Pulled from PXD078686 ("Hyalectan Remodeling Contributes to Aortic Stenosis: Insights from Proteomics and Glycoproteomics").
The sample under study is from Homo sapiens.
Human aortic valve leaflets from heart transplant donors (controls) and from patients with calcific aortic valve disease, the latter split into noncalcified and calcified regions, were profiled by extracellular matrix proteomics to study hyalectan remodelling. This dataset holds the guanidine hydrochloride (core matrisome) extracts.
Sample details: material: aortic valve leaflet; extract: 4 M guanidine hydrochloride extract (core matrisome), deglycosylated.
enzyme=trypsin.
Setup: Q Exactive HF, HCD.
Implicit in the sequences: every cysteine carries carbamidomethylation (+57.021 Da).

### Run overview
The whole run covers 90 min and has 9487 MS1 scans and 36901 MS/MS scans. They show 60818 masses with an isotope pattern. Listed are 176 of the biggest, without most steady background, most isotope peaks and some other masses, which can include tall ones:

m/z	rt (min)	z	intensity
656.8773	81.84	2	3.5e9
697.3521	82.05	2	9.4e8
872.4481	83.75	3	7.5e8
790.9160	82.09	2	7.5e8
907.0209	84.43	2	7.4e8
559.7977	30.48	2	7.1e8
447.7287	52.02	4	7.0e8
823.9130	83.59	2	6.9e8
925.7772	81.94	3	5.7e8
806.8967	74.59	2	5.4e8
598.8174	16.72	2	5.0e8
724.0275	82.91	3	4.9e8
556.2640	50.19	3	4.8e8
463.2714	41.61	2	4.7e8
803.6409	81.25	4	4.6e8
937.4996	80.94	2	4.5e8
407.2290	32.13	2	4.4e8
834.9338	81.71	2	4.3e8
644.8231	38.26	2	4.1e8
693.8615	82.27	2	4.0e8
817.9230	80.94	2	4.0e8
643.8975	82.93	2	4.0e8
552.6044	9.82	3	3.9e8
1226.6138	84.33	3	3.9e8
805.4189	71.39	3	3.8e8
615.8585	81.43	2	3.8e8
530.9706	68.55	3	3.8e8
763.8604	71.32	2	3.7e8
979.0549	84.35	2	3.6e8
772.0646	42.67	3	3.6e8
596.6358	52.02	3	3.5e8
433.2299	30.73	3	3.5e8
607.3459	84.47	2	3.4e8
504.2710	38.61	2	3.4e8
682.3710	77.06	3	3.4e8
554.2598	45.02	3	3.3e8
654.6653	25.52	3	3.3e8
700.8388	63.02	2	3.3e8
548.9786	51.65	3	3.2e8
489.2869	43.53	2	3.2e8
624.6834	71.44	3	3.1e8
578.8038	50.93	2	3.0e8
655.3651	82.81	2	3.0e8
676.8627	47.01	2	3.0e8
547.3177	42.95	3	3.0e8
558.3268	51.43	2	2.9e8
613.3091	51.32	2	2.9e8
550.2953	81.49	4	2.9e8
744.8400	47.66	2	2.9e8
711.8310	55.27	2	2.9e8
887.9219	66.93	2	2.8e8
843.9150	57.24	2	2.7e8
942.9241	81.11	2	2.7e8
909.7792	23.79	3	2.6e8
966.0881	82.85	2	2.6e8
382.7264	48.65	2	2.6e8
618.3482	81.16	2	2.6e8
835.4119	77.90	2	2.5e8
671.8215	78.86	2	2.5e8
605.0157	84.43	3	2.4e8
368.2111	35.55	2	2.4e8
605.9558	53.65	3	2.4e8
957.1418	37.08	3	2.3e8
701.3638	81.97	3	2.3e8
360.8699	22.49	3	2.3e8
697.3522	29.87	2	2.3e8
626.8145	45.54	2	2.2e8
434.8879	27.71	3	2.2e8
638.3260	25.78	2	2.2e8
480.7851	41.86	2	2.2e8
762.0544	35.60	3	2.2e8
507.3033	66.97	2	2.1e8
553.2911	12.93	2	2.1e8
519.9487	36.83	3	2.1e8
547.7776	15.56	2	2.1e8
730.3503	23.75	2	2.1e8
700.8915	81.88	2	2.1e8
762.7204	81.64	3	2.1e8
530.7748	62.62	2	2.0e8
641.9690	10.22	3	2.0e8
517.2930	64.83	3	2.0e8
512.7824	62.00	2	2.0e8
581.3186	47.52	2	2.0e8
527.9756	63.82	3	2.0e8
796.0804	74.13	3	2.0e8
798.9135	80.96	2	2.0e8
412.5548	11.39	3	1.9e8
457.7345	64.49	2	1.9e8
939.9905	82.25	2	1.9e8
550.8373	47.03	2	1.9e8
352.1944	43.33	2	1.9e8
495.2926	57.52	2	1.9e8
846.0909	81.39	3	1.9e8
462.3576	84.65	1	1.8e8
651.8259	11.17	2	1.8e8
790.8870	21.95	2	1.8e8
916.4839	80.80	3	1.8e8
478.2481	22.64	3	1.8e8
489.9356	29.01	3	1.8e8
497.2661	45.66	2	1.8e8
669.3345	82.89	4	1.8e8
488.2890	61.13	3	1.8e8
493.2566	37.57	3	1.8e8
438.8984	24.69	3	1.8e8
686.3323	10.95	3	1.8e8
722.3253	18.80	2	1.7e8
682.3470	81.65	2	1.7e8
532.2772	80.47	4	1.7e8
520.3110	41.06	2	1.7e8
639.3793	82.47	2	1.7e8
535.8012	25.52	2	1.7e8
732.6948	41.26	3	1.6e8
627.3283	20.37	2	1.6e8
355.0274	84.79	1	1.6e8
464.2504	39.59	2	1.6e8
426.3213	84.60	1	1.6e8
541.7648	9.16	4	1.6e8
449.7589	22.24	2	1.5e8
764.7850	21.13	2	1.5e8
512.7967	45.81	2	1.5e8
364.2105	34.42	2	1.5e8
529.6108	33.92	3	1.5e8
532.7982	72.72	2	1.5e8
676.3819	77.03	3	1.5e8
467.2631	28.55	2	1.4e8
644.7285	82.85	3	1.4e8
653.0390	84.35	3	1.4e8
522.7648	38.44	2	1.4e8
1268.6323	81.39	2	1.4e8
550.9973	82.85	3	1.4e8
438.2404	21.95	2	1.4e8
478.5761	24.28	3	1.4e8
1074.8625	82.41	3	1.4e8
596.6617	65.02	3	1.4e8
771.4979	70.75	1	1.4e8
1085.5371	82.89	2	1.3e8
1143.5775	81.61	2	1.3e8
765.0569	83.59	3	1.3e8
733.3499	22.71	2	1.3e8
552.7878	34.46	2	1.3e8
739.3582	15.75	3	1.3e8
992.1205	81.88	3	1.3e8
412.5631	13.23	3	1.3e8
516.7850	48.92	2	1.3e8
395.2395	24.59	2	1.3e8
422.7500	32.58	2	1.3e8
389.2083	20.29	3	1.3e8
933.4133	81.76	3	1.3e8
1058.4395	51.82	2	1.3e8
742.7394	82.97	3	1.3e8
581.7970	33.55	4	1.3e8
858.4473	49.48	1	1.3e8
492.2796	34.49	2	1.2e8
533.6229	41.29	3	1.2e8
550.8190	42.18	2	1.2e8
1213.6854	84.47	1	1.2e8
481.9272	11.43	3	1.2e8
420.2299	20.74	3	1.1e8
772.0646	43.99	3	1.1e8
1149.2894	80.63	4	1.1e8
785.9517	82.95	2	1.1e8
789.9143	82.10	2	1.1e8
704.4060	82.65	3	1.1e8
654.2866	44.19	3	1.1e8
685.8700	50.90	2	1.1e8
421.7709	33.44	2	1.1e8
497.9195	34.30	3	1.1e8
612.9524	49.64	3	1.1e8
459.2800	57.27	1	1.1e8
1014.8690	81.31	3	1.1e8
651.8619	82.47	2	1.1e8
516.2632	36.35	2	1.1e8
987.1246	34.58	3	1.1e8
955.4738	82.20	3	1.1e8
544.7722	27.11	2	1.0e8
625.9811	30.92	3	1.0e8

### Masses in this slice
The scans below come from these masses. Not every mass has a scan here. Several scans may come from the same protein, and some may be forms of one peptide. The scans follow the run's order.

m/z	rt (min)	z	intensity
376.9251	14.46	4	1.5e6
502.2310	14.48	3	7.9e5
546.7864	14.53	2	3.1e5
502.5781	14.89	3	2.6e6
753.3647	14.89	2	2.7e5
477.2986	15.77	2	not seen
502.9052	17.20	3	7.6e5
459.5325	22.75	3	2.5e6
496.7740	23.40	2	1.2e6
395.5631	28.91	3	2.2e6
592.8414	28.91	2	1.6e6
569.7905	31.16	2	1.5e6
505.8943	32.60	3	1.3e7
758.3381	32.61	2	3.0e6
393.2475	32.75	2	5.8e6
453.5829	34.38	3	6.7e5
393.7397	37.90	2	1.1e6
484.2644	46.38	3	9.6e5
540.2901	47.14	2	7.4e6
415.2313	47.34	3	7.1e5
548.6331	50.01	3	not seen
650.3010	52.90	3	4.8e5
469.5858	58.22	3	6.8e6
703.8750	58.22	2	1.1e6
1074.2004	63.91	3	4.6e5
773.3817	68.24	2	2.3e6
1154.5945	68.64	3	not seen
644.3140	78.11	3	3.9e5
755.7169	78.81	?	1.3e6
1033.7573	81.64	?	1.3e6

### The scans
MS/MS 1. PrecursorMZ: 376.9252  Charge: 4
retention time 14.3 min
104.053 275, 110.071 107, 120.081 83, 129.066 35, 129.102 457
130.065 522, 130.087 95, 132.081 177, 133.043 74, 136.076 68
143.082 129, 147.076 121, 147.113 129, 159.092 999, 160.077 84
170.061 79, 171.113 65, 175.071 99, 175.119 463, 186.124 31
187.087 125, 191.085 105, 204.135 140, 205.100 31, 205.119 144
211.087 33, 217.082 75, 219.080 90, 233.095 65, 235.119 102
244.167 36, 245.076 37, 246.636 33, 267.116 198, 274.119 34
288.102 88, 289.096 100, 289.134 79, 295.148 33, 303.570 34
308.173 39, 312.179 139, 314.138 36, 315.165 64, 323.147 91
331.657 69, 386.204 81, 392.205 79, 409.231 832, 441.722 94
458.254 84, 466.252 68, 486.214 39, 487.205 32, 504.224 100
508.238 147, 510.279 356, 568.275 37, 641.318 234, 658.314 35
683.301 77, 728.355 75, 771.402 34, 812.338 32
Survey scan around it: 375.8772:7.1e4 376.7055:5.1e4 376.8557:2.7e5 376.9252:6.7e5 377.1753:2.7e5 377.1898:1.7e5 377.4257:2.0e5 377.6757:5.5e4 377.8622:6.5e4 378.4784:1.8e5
Assignment: KCQSWSSMTPHR 99%
Annotation: Imm-M at 104.053, Imm-H at 110.071, Imm-C(cam) at 133.043, int(SS-28) at 147.076, Imm-W at 159.092, int(SS) at 175.071, y1 at 175.119, int(SM-28) at 191.085, int(MT-28) at 205.100, y3^2 at 205.119, int(SM) at 219.080, int(MT) at 233.095, int(PH) at 235.119, y4-18^2 at 246.636, int(SW) at 274.119, int(CQ) at 289.096, b2 at 289.134, y2 at 312.179, y3-17 at 392.205, y3 at 409.231, b4-18 at 486.214, b4 at 504.224, y4 at 510.279, y5 at 641.318, y6 at 728.355

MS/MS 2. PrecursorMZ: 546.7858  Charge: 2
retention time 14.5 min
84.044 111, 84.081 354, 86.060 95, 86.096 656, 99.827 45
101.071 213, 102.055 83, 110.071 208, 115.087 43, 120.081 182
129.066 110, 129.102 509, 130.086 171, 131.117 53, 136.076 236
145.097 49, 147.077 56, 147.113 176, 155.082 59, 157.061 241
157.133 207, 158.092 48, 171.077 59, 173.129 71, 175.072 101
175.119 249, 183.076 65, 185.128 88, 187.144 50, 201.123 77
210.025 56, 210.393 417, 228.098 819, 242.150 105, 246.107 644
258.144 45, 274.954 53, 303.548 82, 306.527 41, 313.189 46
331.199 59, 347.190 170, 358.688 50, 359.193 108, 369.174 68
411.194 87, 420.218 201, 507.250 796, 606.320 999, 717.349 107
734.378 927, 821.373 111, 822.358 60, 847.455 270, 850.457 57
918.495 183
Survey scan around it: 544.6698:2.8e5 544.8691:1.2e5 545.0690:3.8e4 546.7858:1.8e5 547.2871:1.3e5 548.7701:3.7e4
Assignment: SSALQVSGSTR 99%
Annotation: Imm-Q-17 at 84.044, Imm-L/I at 86.096, Imm-Q at 101.071, a2 at 147.077, b2-18 at 157.061, int(AL-28) at 157.133, y1-17 at 158.092, b2 at 175.072, y1 at 175.119, int(AL) at 185.128, b3-18 at 228.098, int(LQ) at 242.150, b3 at 246.107, int(ALQ) at 313.189, a4 at 331.199, y7-18^2 at 358.688, b4 at 359.193, y4 at 420.218, y5 at 507.250, y6 at 606.320, y7-17 at 717.349, y7 at 734.378, y8 at 847.455, y9 at 918.495

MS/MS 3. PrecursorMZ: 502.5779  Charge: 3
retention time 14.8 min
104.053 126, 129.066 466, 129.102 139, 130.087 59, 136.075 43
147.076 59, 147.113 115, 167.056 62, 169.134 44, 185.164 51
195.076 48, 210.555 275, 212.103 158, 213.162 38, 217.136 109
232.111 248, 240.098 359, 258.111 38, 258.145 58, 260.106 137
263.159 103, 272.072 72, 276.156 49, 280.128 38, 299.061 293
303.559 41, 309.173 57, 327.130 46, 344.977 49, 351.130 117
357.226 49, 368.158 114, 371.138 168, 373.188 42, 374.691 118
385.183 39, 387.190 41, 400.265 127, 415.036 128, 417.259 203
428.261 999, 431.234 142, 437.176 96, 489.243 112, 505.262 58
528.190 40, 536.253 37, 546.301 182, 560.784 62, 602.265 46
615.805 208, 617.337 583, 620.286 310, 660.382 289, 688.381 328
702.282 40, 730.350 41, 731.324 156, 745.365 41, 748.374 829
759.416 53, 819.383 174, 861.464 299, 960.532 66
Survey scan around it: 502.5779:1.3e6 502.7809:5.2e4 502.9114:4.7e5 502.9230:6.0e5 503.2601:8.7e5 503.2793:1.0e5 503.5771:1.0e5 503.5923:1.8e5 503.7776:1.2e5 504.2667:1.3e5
Assignment: EQQCVIMAENRK 99%
Annotation: Imm-M at 104.053, y1-18 at 129.102, y1-17 at 130.087, y1 at 147.113, b2-18 at 240.098, b2 at 258.111, y5^2 at 309.173, b3-18 at 368.158, y6^2 at 374.691, y3 at 417.259, y7^2 at 431.234, b4-18 at 528.190, y4 at 546.301, y9^2 at 560.784, y10-18^2 at 615.805, y5 at 617.337, y6 at 748.374, y7 at 861.464, y8 at 960.532

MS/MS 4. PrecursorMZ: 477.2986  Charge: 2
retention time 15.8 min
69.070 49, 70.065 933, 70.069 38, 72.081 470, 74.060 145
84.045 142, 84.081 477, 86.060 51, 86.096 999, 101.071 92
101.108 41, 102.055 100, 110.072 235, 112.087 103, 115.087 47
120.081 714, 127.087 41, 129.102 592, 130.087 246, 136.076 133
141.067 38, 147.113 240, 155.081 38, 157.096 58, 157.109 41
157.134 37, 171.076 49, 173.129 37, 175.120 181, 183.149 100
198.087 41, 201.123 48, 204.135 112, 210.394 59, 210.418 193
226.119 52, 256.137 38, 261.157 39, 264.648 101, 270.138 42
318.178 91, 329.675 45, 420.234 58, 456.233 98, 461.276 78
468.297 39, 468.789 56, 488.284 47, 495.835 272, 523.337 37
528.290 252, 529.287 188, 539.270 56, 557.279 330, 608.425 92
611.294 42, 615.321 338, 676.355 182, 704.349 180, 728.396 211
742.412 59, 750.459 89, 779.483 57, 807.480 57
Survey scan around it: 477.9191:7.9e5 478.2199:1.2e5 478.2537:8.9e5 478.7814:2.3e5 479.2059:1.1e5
Assignment: RPIVGLGGGK 99%
Annotation: Imm-P at 70.065, Imm-V at 72.081, Imm-K-17 at 84.081, Imm-L/I at 86.096, Imm-K at 101.108, Imm-R-17 at 112.087, y1-18 at 129.102, y1-17 at 130.087, y1 at 147.113, y2 at 204.135, y3 at 261.157, y4 at 318.178, parent-18^2 at 468.297, parent-17^2 at 468.789, y6 at 488.284, b5 at 523.337, b8 at 750.459, b9 at 807.480
Probable co-eluting peptide: RNANTFISPQQR [z=3] - y1 at 175.120, b4 at 456.233, y4 at 528.290, b5 at 557.279, y5 at 615.321, b6 at 704.349

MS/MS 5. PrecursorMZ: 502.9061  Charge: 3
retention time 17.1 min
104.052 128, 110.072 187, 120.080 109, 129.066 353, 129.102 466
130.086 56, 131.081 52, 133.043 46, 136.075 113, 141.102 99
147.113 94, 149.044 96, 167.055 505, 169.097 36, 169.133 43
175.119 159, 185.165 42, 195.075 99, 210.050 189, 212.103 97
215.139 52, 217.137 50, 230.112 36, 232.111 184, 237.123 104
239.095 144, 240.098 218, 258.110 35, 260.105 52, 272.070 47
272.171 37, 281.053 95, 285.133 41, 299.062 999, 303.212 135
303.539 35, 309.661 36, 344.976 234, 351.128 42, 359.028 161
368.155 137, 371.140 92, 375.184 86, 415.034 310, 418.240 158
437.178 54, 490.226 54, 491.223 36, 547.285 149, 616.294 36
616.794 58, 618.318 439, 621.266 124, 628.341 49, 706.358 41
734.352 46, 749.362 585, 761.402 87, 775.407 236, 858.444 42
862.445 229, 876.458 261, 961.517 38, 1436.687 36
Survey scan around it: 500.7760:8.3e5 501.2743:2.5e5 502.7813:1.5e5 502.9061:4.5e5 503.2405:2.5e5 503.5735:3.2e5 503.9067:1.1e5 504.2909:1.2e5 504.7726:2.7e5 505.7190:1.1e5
Compared with scan 3, this peptide measures about 0.98 Da heavier. Recurring here: scan 3's b2 and y1. Moved by the same mass, divided by the ion's charge: that scan's y3 to 418.240, y4 to 547.285, y5 to 618.318, y5^2 to 309.661, y6 to 749.362.
Assignment: EQQCVIMAEN[+0.9840]RK 99%
Annotation: Imm-M at 104.052, y1-18 at 129.102, y1-17 at 130.086, Imm-C(cam) at 133.043, y1 at 147.113, a2 at 230.112, b2-18 at 240.098, b2 at 258.110, y2 at 303.212, y5^2 at 309.661, b3-18 at 368.155, y6^2 at 375.184, y3 at 418.240, y4 at 547.285, y10-18^2 at 616.294, y10-17^2 at 616.794, y5 at 618.318, y6 at 749.362, y7 at 862.445, y8 at 961.517

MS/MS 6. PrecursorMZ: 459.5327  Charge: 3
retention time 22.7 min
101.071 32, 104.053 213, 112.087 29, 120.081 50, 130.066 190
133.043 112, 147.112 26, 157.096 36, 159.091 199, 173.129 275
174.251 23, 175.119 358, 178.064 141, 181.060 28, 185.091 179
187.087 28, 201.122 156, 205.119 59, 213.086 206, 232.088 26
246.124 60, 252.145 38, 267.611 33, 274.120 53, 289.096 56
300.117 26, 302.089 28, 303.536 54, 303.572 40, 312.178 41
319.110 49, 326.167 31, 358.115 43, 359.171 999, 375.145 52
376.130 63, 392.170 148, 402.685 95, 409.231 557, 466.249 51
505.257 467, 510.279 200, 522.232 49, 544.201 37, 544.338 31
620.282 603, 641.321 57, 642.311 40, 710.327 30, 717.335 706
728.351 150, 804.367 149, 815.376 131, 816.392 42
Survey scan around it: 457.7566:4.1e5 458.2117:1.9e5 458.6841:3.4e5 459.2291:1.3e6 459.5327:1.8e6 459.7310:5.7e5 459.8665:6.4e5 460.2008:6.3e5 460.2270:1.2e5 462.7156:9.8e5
Compared with scan 1, this peptide measures about 128.10 Da lighter. Shared peaks include scan 1's y1, y2, y3, y3^2, y4, y5 and y6. Shifted by that mass: that scan's b4 to 376.130 (b3 here).
Assignment: CQSWSSMTPHR 99%
Annotation: Imm-Q at 101.071, Imm-M at 104.053, Imm-R-17 at 112.087, a1 at 133.043, Imm-W at 159.091, y1 at 175.119, y3^2 at 205.119, b2 at 289.096, y2 at 312.178, b3-18 at 358.115, b3 at 376.130, y3 at 409.231, y4 at 510.279, b4-18 at 544.201, y5 at 641.321, y6 at 728.351, y7 at 815.376
Probable co-eluting peptide: ISPDLCGR [z=2] - b2 at 201.122, y3 at 392.170, y4 at 505.257, y5 at 620.282, y6 at 717.335, y7 at 804.367

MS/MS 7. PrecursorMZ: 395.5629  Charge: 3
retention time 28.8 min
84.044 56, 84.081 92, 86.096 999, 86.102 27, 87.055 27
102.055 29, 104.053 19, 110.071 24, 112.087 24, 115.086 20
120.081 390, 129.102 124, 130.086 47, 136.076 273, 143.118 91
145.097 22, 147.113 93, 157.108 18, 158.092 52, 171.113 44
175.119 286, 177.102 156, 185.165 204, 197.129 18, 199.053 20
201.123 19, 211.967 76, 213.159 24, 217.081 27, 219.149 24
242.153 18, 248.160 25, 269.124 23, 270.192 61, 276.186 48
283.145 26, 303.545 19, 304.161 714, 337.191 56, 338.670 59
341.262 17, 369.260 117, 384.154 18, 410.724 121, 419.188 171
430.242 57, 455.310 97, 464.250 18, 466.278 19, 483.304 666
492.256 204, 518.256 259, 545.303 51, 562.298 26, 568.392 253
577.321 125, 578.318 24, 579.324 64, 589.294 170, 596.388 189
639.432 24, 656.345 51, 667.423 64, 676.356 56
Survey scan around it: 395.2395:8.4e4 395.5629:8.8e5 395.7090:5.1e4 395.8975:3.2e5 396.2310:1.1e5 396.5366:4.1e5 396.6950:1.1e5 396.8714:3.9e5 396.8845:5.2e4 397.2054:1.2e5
Assignment: RLVNIAVDER 99%
Annotation: Imm-E-18 at 84.044, Imm-L/I at 86.096, Imm-N at 87.055, Imm-E at 102.055, Imm-R-17 at 112.087, int(AV-28) at 143.118, y1-18 at 157.108, y1-17 at 158.092, int(AV) at 171.113, y1 at 175.119, int(LV-28) at 185.165, int(LV) at 213.159, b4^2 at 242.153, b2 at 270.192, y2 at 304.161, a3 at 341.262, b3 at 369.260, y3 at 419.188, a4 at 455.310, b4-17 at 466.278, b4 at 483.304, y4 at 518.256, a5 at 568.392, y5 at 589.294, b5 at 596.388, a6 at 639.432, b6 at 667.423

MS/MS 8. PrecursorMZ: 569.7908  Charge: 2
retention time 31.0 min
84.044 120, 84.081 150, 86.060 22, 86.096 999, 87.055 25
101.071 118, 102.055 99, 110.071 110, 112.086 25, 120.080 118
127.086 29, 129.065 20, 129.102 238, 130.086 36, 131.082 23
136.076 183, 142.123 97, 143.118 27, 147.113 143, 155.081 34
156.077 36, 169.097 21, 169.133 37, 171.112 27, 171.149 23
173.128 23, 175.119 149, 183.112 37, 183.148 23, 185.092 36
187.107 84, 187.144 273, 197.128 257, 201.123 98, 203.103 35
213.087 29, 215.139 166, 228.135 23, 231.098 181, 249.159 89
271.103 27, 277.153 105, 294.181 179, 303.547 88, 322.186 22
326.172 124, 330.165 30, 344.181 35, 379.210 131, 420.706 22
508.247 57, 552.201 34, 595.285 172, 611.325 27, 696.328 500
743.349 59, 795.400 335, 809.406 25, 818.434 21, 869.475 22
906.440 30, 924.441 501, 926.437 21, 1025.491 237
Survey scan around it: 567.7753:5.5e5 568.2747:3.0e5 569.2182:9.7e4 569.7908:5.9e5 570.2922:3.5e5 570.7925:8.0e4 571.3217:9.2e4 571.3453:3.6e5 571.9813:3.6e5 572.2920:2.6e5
Assignment: ITEVTSEGFR 99%
Annotation: Imm-E-18 at 84.044, Imm-L/I at 86.096, Imm-E at 102.055, Imm-R-17 at 112.086, Imm-F at 120.080, int(VT-28) at 173.128, y1 at 175.119, int(VT-18) at 183.112, a2 at 187.144, b2-18 at 197.128, int(VT) at 201.123, int(TE-28) at 203.103, int(TE-18) at 213.087, b2 at 215.139, int(TE) at 231.098, y2 at 322.186, b3-18 at 326.172, int(TEV) at 330.165, b3 at 344.181, y3 at 379.210, y4 at 508.247, y5 at 595.285, y6 at 696.328, y7 at 795.400, y8-18 at 906.440, y8 at 924.441, y9 at 1025.491

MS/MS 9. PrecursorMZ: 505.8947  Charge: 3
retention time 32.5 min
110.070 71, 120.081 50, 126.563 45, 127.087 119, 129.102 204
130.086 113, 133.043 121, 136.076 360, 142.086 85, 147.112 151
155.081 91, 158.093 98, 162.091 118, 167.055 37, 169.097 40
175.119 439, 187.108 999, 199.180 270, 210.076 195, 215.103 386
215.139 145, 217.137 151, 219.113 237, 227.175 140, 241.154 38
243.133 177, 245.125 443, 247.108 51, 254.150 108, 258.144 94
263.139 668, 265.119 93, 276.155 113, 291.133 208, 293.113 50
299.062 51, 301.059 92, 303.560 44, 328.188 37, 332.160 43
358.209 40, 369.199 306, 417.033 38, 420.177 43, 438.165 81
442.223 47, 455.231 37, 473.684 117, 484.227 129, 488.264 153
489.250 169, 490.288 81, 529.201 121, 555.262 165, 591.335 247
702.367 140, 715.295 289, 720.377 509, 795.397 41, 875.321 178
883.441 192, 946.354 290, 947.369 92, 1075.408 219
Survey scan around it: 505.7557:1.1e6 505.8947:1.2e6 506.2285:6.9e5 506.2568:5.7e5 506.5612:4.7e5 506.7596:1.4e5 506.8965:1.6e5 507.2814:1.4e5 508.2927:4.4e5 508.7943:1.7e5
Assignment: DVLLEACCADGHR 99%
Annotation: Imm-H at 110.070, Imm-C(cam) at 133.043, y1-17 at 158.093, y1 at 175.119, a2 at 187.108, b2 at 215.103, b3 at 328.188, y3 at 369.199, y7^2 at 438.165, y8^2 at 473.684, y4 at 484.227, y9-18^2 at 529.201, y5 at 555.262, y6 at 715.295, y7 at 875.321, y8 at 946.354, y9 at 1075.408

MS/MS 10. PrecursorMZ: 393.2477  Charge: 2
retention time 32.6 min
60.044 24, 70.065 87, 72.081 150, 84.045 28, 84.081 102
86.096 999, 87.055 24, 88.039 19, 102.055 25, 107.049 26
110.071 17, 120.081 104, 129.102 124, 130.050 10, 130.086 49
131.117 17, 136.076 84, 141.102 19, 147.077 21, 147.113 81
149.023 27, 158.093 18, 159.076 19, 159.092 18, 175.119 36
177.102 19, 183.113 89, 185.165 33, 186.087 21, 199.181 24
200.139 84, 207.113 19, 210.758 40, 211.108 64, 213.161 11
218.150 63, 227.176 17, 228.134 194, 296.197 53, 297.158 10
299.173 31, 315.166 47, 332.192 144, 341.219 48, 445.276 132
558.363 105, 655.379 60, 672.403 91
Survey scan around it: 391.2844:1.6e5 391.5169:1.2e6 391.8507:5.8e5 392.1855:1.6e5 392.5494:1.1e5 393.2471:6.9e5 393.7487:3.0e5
Assignment: LNILNAK 99%
Annotation: Imm-K-17 at 84.081, Imm-L/I at 86.096, Imm-N at 87.055, y1-18 at 129.102, y1-17 at 130.086, y1 at 147.113, int(NA-28) at 158.093, int(NA) at 186.087, int(IL-28) at 199.181, a2 at 200.139, b2-17 at 211.108, y2 at 218.150, int(IL) at 227.176, b2 at 228.134, int(LNA) at 299.173, y3-17 at 315.166, y3 at 332.192, b3 at 341.219, y4 at 445.276, y5 at 558.363, y6-17 at 655.379, y6 at 672.403

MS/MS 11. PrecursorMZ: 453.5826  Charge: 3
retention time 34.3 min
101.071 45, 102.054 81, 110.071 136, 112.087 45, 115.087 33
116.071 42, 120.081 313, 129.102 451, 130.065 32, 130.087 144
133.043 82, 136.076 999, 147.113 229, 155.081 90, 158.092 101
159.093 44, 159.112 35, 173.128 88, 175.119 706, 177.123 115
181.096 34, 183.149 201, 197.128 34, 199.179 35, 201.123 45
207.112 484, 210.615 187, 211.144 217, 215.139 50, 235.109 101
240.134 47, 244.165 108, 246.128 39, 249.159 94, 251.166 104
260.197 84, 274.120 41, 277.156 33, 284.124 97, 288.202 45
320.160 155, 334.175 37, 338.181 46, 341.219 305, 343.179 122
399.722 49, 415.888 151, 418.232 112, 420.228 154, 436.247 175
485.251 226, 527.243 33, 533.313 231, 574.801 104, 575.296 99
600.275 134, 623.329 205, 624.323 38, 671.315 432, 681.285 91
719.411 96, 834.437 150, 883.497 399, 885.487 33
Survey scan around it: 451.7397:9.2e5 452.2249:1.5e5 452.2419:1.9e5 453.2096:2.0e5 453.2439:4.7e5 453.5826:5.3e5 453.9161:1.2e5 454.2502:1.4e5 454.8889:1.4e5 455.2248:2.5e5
Assignment: IPGEKDSVICLK 99%
Annotation: Imm-E at 102.054, y1-18 at 129.102, y1-17 at 130.087, Imm-C(cam) at 133.043, y1 at 147.113, a2 at 183.149, y3^2 at 210.615, b2 at 211.144, y2 at 260.197, int(PGE) at 284.124, y11^3 at 415.888, y3 at 420.228, int(PGEKD) at 527.243, y4 at 533.313, y10^2 at 574.801, y11^2 at 623.329, y6 at 719.411, y7 at 834.437

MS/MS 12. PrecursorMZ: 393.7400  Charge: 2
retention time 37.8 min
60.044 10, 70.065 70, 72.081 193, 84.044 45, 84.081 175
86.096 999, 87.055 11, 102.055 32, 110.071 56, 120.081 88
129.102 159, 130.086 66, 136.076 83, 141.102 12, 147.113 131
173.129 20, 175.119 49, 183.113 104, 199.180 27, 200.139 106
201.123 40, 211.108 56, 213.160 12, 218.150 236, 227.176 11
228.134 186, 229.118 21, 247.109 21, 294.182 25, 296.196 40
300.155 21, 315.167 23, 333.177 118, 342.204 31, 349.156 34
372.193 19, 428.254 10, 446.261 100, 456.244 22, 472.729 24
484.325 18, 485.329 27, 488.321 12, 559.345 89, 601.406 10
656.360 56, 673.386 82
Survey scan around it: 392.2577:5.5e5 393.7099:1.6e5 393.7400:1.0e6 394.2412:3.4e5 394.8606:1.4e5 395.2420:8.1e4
Compared with scan 10, this peptide measures about 0.98 Da heavier. The peaks in common include that scan's b2, y1 and y2. Moved by the same mass: scan 10's y3 to 333.177, y4 to 446.261, y5 to 559.345, y6 to 673.386.
Assignment: LNILN[+0.9840]AK 99%
Annotation: Imm-K-17 at 84.081, Imm-L/I at 86.096, Imm-N at 87.055, y1-18 at 129.102, y1-17 at 130.086, y1 at 147.113, int(IL-28) at 199.180, a2 at 200.139, y2-17 at 201.123, b2-17 at 211.108, y2 at 218.150, int(IL) at 227.176, b2 at 228.134, int(LN[+0.9840]) at 229.118, int(LN[+0.9840]A) at 300.155, y3-18 at 315.167, y3 at 333.177, int(ILN[+0.9840]) at 342.204, y4-18 at 428.254, y4 at 446.261, int(NILN[+0.9840]) at 456.244, y5 at 559.345, y6-17 at 656.360, y6 at 673.386

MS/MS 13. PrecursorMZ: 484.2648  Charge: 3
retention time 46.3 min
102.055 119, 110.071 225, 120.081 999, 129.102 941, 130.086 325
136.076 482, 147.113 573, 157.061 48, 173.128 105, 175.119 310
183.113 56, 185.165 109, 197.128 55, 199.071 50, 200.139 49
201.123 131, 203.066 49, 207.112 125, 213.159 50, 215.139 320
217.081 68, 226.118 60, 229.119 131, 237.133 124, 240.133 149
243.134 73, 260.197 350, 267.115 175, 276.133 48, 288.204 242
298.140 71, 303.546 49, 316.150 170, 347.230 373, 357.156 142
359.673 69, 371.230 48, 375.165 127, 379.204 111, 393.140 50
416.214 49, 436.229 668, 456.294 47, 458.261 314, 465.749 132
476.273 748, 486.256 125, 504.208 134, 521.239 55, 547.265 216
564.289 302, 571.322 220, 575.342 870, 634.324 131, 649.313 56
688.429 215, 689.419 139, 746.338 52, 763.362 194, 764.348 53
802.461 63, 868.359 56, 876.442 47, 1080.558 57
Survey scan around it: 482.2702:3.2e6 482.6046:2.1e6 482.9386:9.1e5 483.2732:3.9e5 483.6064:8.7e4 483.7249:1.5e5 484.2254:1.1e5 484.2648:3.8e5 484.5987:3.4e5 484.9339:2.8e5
Assignment: LEKN[+0.9840]YNLVESLK 99%
Annotation: Imm-E at 102.055, y1-18 at 129.102, y1-17 at 130.086, Imm-Y at 136.076, y1 at 147.113, int(SL-28) at 173.128, int(SL-18) at 183.113, int(LV-28) at 185.165, int(ES-18) at 199.071, int(SL) at 201.123, int(LV) at 213.159, a2 at 215.139, int(ES) at 217.081, int(VE) at 229.119, b2 at 243.134, y2 at 260.197, int(VES-18) at 298.140, int(VES) at 316.150, y3 at 347.230, b3 at 371.230, int(N[+0.9840]YN) at 393.140, y4-18 at 458.261, y4 at 476.273, b4 at 486.256, int(KN[+0.9840]YN) at 521.239, y5 at 575.342, b5 at 649.313, y6 at 688.429, b6-17 at 746.338, b6 at 763.362, y7 at 802.461, b7 at 876.442, y9 at 1080.558

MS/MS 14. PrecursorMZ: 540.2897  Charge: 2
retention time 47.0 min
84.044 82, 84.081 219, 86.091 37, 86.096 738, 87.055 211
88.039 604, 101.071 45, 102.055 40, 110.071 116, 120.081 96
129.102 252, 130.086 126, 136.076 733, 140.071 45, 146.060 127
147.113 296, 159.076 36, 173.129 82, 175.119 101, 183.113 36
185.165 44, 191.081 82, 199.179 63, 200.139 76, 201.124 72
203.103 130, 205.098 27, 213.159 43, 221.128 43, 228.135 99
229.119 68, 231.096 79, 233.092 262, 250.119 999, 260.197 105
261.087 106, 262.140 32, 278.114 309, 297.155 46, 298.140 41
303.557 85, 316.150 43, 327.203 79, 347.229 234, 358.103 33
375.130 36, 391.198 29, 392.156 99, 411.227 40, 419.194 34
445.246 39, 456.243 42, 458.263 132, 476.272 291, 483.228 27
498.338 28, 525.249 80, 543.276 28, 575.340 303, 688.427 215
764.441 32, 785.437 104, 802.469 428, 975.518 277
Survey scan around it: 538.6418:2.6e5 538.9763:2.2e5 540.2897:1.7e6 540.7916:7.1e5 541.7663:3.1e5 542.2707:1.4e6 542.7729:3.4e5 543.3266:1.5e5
Relative to scan 13, the neutral mass is about 371.21 Da lighter. Recurring here: that scan's y1, y2, y3, y4, y5, y6 and y7. Shifted by that mass: that scan's b5 to 278.114 (b2 here), b6 to 392.156 (b3 here).
Assignment: NYNLVESLK 99%
Annotation: Imm-E-18 at 84.044, Imm-K-17 at 84.081, Imm-L/I at 86.096, a1 at 87.055, Imm-E at 102.055, y1-18 at 129.102, y1-17 at 130.086, Imm-Y at 136.076, y1 at 147.113, int(SL-28) at 173.129, int(SL-18) at 183.113, int(LV-28) at 185.165, int(NL-28) at 200.139, int(SL) at 201.124, int(LV) at 213.159, int(NL) at 228.135, int(VE) at 229.119, a2 at 250.119, y2 at 260.197, b2-17 at 261.087, b2 at 278.114, int(VES-18) at 298.140, int(VES) at 316.150, int(NLV) at 327.203, y3 at 347.229, b3-17 at 375.130, int(YNL) at 391.198, b3 at 392.156, int(NLVE) at 456.243, y4-18 at 458.263, y4 at 476.272, y5 at 575.340, y6 at 688.427, y7-17 at 785.437, y7 at 802.469

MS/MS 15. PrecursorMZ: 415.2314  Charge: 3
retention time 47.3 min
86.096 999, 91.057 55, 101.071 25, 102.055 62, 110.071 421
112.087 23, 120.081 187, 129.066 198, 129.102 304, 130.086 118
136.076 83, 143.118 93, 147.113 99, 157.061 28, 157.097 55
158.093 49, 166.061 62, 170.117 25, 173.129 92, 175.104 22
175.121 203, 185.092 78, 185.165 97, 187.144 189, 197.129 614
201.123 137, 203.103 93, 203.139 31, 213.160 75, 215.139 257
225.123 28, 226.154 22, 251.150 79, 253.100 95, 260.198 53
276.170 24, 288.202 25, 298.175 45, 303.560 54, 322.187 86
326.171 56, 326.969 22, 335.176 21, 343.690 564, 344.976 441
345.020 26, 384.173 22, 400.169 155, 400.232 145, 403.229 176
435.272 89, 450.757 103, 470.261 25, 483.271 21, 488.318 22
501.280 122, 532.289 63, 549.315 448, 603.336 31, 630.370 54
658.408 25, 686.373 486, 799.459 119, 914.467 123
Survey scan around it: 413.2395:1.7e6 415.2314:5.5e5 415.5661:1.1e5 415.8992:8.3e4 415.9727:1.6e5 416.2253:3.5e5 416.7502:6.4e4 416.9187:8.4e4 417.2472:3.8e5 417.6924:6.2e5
Assignment: EITTIHNLFR 99%
Annotation: Imm-L/I at 86.096, a1 at 102.055, Imm-H at 110.071, Imm-R-17 at 112.087, Imm-F at 120.081, y1-17 at 158.093, y1 at 175.121, int(TT-18) at 185.092, int(TT) at 203.103, a2 at 215.139, b2-18 at 225.123, int(IH) at 251.150, y2 at 322.187, b3-18 at 326.171, y5-17^2 at 335.176, y5^2 at 343.690, y6^2 at 400.232, y3 at 435.272, y7^2 at 450.757, y8^2 at 501.280, y4-17 at 532.289, y4 at 549.315, y5 at 686.373, y6 at 799.459

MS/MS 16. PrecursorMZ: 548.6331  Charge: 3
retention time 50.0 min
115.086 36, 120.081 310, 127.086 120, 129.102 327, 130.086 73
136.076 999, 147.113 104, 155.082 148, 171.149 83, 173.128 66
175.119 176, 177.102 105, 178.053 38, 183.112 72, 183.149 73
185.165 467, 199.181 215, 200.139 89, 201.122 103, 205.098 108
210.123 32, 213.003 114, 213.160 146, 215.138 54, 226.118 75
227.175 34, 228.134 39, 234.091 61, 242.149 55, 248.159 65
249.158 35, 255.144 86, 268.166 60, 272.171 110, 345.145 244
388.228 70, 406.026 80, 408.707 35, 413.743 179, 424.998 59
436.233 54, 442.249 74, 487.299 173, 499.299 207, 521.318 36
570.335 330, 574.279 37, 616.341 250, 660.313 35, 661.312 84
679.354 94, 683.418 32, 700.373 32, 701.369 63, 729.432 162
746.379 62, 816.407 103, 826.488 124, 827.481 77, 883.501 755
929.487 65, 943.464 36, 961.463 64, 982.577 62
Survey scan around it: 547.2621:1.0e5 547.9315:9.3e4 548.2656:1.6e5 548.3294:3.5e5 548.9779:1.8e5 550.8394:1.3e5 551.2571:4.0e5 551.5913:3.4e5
Assignment: unidentified

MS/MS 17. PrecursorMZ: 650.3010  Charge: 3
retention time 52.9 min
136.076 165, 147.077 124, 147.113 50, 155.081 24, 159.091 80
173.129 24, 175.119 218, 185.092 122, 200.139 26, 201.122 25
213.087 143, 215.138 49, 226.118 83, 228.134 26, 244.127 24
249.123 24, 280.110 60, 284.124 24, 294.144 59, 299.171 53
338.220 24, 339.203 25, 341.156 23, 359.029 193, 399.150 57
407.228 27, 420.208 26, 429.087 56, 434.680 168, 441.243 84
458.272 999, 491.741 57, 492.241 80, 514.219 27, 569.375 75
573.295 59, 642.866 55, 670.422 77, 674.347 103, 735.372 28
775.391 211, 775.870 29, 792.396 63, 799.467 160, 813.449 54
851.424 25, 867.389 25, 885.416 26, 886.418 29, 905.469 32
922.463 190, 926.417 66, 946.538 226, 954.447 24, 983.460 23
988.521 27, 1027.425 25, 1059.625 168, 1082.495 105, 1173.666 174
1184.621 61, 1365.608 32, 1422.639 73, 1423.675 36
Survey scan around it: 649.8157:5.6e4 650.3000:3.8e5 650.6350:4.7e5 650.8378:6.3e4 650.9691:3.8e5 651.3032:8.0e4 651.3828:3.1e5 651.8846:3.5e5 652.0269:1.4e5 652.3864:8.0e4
Assignment: PDADKGPWCFTTDPSVR 99%
Annotation: int(GP) at 155.081, Imm-W at 159.091, y1 at 175.119, a2 at 185.092, b2 at 213.087, int(DK) at 244.127, int(FT) at 249.123, b3 at 284.124, b4 at 399.150, y4-17 at 441.243, y4 at 458.272, b9^2 at 514.219, y5 at 573.295, y6 at 674.347, y7 at 775.391, y13^2 at 775.870, b8 at 867.389, y8 at 922.463, y16^2 at 926.417, b9 at 1027.425, y9 at 1082.495, y11 at 1365.608, y12 at 1422.639

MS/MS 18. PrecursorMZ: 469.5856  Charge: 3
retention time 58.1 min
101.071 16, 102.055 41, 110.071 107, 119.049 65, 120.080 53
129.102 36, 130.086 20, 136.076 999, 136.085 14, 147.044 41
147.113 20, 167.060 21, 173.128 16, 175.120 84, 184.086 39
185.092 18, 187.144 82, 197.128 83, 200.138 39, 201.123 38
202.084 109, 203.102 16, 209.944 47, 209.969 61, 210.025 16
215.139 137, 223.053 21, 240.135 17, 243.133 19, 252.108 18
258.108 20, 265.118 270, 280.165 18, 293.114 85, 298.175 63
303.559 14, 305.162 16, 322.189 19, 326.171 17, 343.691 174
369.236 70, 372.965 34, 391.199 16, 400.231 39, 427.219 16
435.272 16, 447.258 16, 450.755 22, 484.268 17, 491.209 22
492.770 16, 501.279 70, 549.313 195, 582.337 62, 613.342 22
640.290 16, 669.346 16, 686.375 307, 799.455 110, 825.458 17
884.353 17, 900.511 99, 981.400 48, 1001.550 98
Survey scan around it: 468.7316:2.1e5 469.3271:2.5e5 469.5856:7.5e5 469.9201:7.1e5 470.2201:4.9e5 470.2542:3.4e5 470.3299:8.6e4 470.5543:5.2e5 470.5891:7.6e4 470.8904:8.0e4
Against scan 15, this peptide measures about 163.06 Da heavier. Recurring here: scan 15's y3, y4, y5, y5^2, y6, y6^2, y7^2 and y8^2.
Assignment: YEITTIHNLFR 99%
Annotation: Imm-E at 102.055, Imm-H at 110.071, Imm-F at 120.080, Imm-Y at 136.076, y1 at 175.120, int(TT-18) at 185.092, int(IT-28) at 187.144, int(IT-18) at 197.128, int(TT) at 203.102, int(IT) at 215.139, int(EI) at 243.133, int(HN) at 252.108, a2 at 265.118, b2 at 293.114, y2-17 at 305.162, y2 at 322.189, y5^2 at 343.691, y6^2 at 400.231, y3 at 435.272, y7^2 at 450.755, y8-17^2 at 492.770, y8^2 at 501.279, y4 at 549.313, y10-18^2 at 613.342, y5-17 at 669.346, y5 at 686.375, y6 at 799.455, y7 at 900.511, y8 at 1001.550

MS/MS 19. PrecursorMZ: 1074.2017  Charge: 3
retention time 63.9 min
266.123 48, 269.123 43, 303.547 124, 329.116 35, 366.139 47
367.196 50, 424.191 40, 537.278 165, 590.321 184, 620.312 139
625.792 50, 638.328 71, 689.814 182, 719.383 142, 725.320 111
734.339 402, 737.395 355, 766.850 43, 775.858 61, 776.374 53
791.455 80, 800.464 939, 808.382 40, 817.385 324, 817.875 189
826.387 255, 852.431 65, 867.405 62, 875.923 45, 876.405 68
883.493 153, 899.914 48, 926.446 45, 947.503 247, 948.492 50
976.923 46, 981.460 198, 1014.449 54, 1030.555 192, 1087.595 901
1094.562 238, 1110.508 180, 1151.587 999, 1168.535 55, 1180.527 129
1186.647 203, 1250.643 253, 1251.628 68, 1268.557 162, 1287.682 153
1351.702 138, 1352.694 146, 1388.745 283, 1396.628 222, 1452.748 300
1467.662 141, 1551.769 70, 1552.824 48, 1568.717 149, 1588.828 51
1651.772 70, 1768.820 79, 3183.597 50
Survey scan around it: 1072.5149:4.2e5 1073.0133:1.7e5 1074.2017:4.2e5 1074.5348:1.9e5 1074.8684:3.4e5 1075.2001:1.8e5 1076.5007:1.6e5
Assignment: HQGTITVN[+0.9840]EEGTQATTVTTVGFM[+15.9949]PLSTQVR 98%
Annotation: b2 at 266.123, b4 at 424.191, b5 at 537.278, y5 at 590.321, b6-18 at 620.312, b12-18^2 at 625.792, b6 at 638.328, b13-18^2 at 689.814, b7-18 at 719.383, b14-18^2 at 725.320, b14^2 at 734.339, b7 at 737.395, b15-18^2 at 775.858, y7 at 800.464, b16-18^2 at 826.387, b8 at 852.431, b17-18^2 at 875.923, b17-17^2 at 876.405, y8-64 at 883.493, b18-18^2 at 926.446, y8 at 947.503, b9 at 981.460, y9 at 1094.562, b10 at 1110.508, y10 at 1151.587, y11 at 1250.643, b12 at 1268.557, y12 at 1351.702, y12+i at 1352.694, y13-64 at 1388.745, b13 at 1396.628, y13 at 1452.748, b14 at 1467.662, b15 at 1568.717, b16-18 at 1651.772, b17 at 1768.820

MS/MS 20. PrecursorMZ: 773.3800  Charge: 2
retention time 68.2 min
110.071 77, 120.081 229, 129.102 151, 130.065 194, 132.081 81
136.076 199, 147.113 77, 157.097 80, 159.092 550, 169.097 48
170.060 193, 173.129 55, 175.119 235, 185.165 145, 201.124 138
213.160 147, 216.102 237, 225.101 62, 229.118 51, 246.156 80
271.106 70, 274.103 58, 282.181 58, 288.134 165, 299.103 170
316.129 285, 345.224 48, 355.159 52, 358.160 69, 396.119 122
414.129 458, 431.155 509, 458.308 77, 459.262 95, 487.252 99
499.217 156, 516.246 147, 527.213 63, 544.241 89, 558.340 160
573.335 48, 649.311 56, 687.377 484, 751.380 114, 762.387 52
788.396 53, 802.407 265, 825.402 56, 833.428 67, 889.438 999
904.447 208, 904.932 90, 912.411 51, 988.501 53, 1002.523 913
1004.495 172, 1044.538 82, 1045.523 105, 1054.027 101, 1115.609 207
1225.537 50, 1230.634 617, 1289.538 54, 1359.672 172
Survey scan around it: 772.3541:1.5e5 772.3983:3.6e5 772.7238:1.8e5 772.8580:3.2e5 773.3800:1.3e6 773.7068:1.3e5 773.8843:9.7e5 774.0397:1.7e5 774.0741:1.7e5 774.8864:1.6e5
Assignment: WEDILSDEVNVAR 99%
Annotation: Imm-W at 159.092, int(LS-28) at 173.129, y1 at 175.119, int(LS) at 201.124, int(DI) at 229.118, y2 at 246.156, a2 at 288.134, b2 at 316.129, y3 at 345.224, int(EDI) at 358.160, b3 at 431.155, y4 at 459.262, a4 at 516.246, b4 at 544.241, y5 at 558.340, y6 at 687.377, y7 at 802.407, y8 at 889.438, y9 at 1002.523, y10 at 1115.609, y11 at 1230.634, y12 at 1359.672

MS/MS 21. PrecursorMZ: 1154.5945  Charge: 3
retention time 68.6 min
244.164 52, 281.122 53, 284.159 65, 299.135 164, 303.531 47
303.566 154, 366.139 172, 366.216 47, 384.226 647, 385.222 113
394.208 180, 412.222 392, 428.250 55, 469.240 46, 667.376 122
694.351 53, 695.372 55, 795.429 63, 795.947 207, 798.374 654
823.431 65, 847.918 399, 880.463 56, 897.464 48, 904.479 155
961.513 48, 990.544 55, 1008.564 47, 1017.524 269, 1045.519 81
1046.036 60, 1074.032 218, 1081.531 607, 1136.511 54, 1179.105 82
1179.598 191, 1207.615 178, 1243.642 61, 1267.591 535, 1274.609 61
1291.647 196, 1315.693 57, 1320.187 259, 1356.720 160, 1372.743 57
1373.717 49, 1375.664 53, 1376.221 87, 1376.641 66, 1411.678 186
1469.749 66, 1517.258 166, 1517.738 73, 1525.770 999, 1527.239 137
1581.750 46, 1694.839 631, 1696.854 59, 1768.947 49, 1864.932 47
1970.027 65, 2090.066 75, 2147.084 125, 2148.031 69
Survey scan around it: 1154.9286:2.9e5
Assignment: no confident match

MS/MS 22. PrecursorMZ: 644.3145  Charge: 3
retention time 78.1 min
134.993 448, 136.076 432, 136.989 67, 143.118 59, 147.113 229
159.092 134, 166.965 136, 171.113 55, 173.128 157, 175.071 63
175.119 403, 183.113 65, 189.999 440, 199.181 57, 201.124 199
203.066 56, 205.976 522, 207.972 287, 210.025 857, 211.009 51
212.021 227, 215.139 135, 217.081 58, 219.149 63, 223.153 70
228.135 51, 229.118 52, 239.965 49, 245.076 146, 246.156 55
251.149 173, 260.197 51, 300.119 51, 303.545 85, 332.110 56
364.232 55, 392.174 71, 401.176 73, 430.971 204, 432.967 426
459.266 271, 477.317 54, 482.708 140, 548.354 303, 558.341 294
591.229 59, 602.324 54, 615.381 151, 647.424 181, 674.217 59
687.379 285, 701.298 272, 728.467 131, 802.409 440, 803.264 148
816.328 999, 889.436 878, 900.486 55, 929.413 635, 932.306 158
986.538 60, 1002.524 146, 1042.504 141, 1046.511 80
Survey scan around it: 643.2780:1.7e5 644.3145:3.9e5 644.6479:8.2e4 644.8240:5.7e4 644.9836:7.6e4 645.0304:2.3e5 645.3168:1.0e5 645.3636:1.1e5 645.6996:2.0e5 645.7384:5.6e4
Against scan 20, this peptide measures about 385.18 Da heavier. Shared peaks include that scan's y1, y2, y4, y5, y6, y7, y8 and y9. Shifted by that mass: scan 20's b2 to 701.298 (b5 here), b3 to 816.328 (b6 here), b4 to 929.413 (b7 here).
Assignment: N[+0.9840]NRWEDILSDEVNVAR 60%; else NN[+0.9840]RWEDILSDEVNVAR 40%
The doubt is over which residue is modified.
Annotation (top candidate): Imm-W at 159.092, y1 at 175.119, y2 at 246.156, int(SDE) at 332.110, y4 at 459.266, y5 at 558.341, y6 at 687.379, b5 at 701.298, y7 at 802.409, b6 at 816.328, y8 at 889.436, b7 at 929.413, y9 at 1002.524, b8 at 1042.504

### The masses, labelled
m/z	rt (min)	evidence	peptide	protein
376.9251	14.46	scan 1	KCQSWSSMTPHR	PLG
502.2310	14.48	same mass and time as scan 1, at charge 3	KCQSWSSMTPHR	PLG
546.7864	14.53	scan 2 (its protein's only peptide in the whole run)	SSALQVSGSTR	DEFA4 (rests on one peptide)
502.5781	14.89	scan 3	EQQCVIMAENRK	PLG (or a close relative)
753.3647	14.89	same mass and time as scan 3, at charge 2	EQQCVIMAENRK	PLG (or a close relative)
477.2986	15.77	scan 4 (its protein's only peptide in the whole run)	RPIVGLGGGK	FHL3 (rests on one peptide)
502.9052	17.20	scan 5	EQQCVIMAEN[+0.9840]RK	PLG (or a close relative)
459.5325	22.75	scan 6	CQSWSSMTPHR	PLG (or a close relative)
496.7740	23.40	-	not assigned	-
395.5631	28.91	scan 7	RLVNIAVDER	CRTAC1
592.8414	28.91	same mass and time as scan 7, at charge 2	RLVNIAVDER	CRTAC1
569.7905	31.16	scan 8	ITEVTSEGFR	COL12A1
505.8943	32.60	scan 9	DVLLEACCADGHR	FBLN1
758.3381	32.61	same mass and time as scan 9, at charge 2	DVLLEACCADGHR	FBLN1
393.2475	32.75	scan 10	LNILNAK	SERPIND1
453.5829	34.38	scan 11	IPGEKDSVICLK	CD55
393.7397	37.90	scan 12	LNILN[+0.9840]AK	SERPIND1
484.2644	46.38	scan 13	LEKN[+0.9840]YNLVESLK	SERPIND1
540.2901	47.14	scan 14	NYNLVESLK	SERPIND1
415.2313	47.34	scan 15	EITTIHNLFR	SERPIND1
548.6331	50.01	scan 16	not assigned	-
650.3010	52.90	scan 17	PDADKGPWCFTTDPSVR	PLG
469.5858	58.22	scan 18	YEITTIHNLFR	SERPIND1
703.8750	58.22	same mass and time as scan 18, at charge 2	YEITTIHNLFR	SERPIND1
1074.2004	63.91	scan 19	HQGTITVN[+0.9840]EEGTQATTVTTVGFM[+15.9949]PLSTQVR	SERPIND1
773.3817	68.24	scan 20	WEDILSDEVNVAR	CRTAC1
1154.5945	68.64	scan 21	not assigned	-
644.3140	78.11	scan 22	N[+0.9840]NRWEDILSDEVNVAR (site uncertain)	CRTAC1
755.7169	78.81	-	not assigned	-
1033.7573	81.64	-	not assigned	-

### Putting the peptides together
- Scans 1, 3, 5, 6 and 17: 4 peptides of Plasminogen (PLG, P00747). These scans cover residues 70-81, 397-408 and 429-445 of its 810 residues. 2 of the peptides could also come from a close relative.
- Scans 7, 20 and 22: 3 peptides of Cartilage acidic protein 1 (CRTAC1, Q9NQ79). These scans cover residues 91-100 and 154-169 of its 661 residues.
- Scans 10, 12, 13, 14, 15, 18 and 19: 6 peptides of Heparin cofactor 2 (SERPIND1, P05546). These scans cover residues 126-132, 193-203, 399-410 and 439-468 of its 499 residues.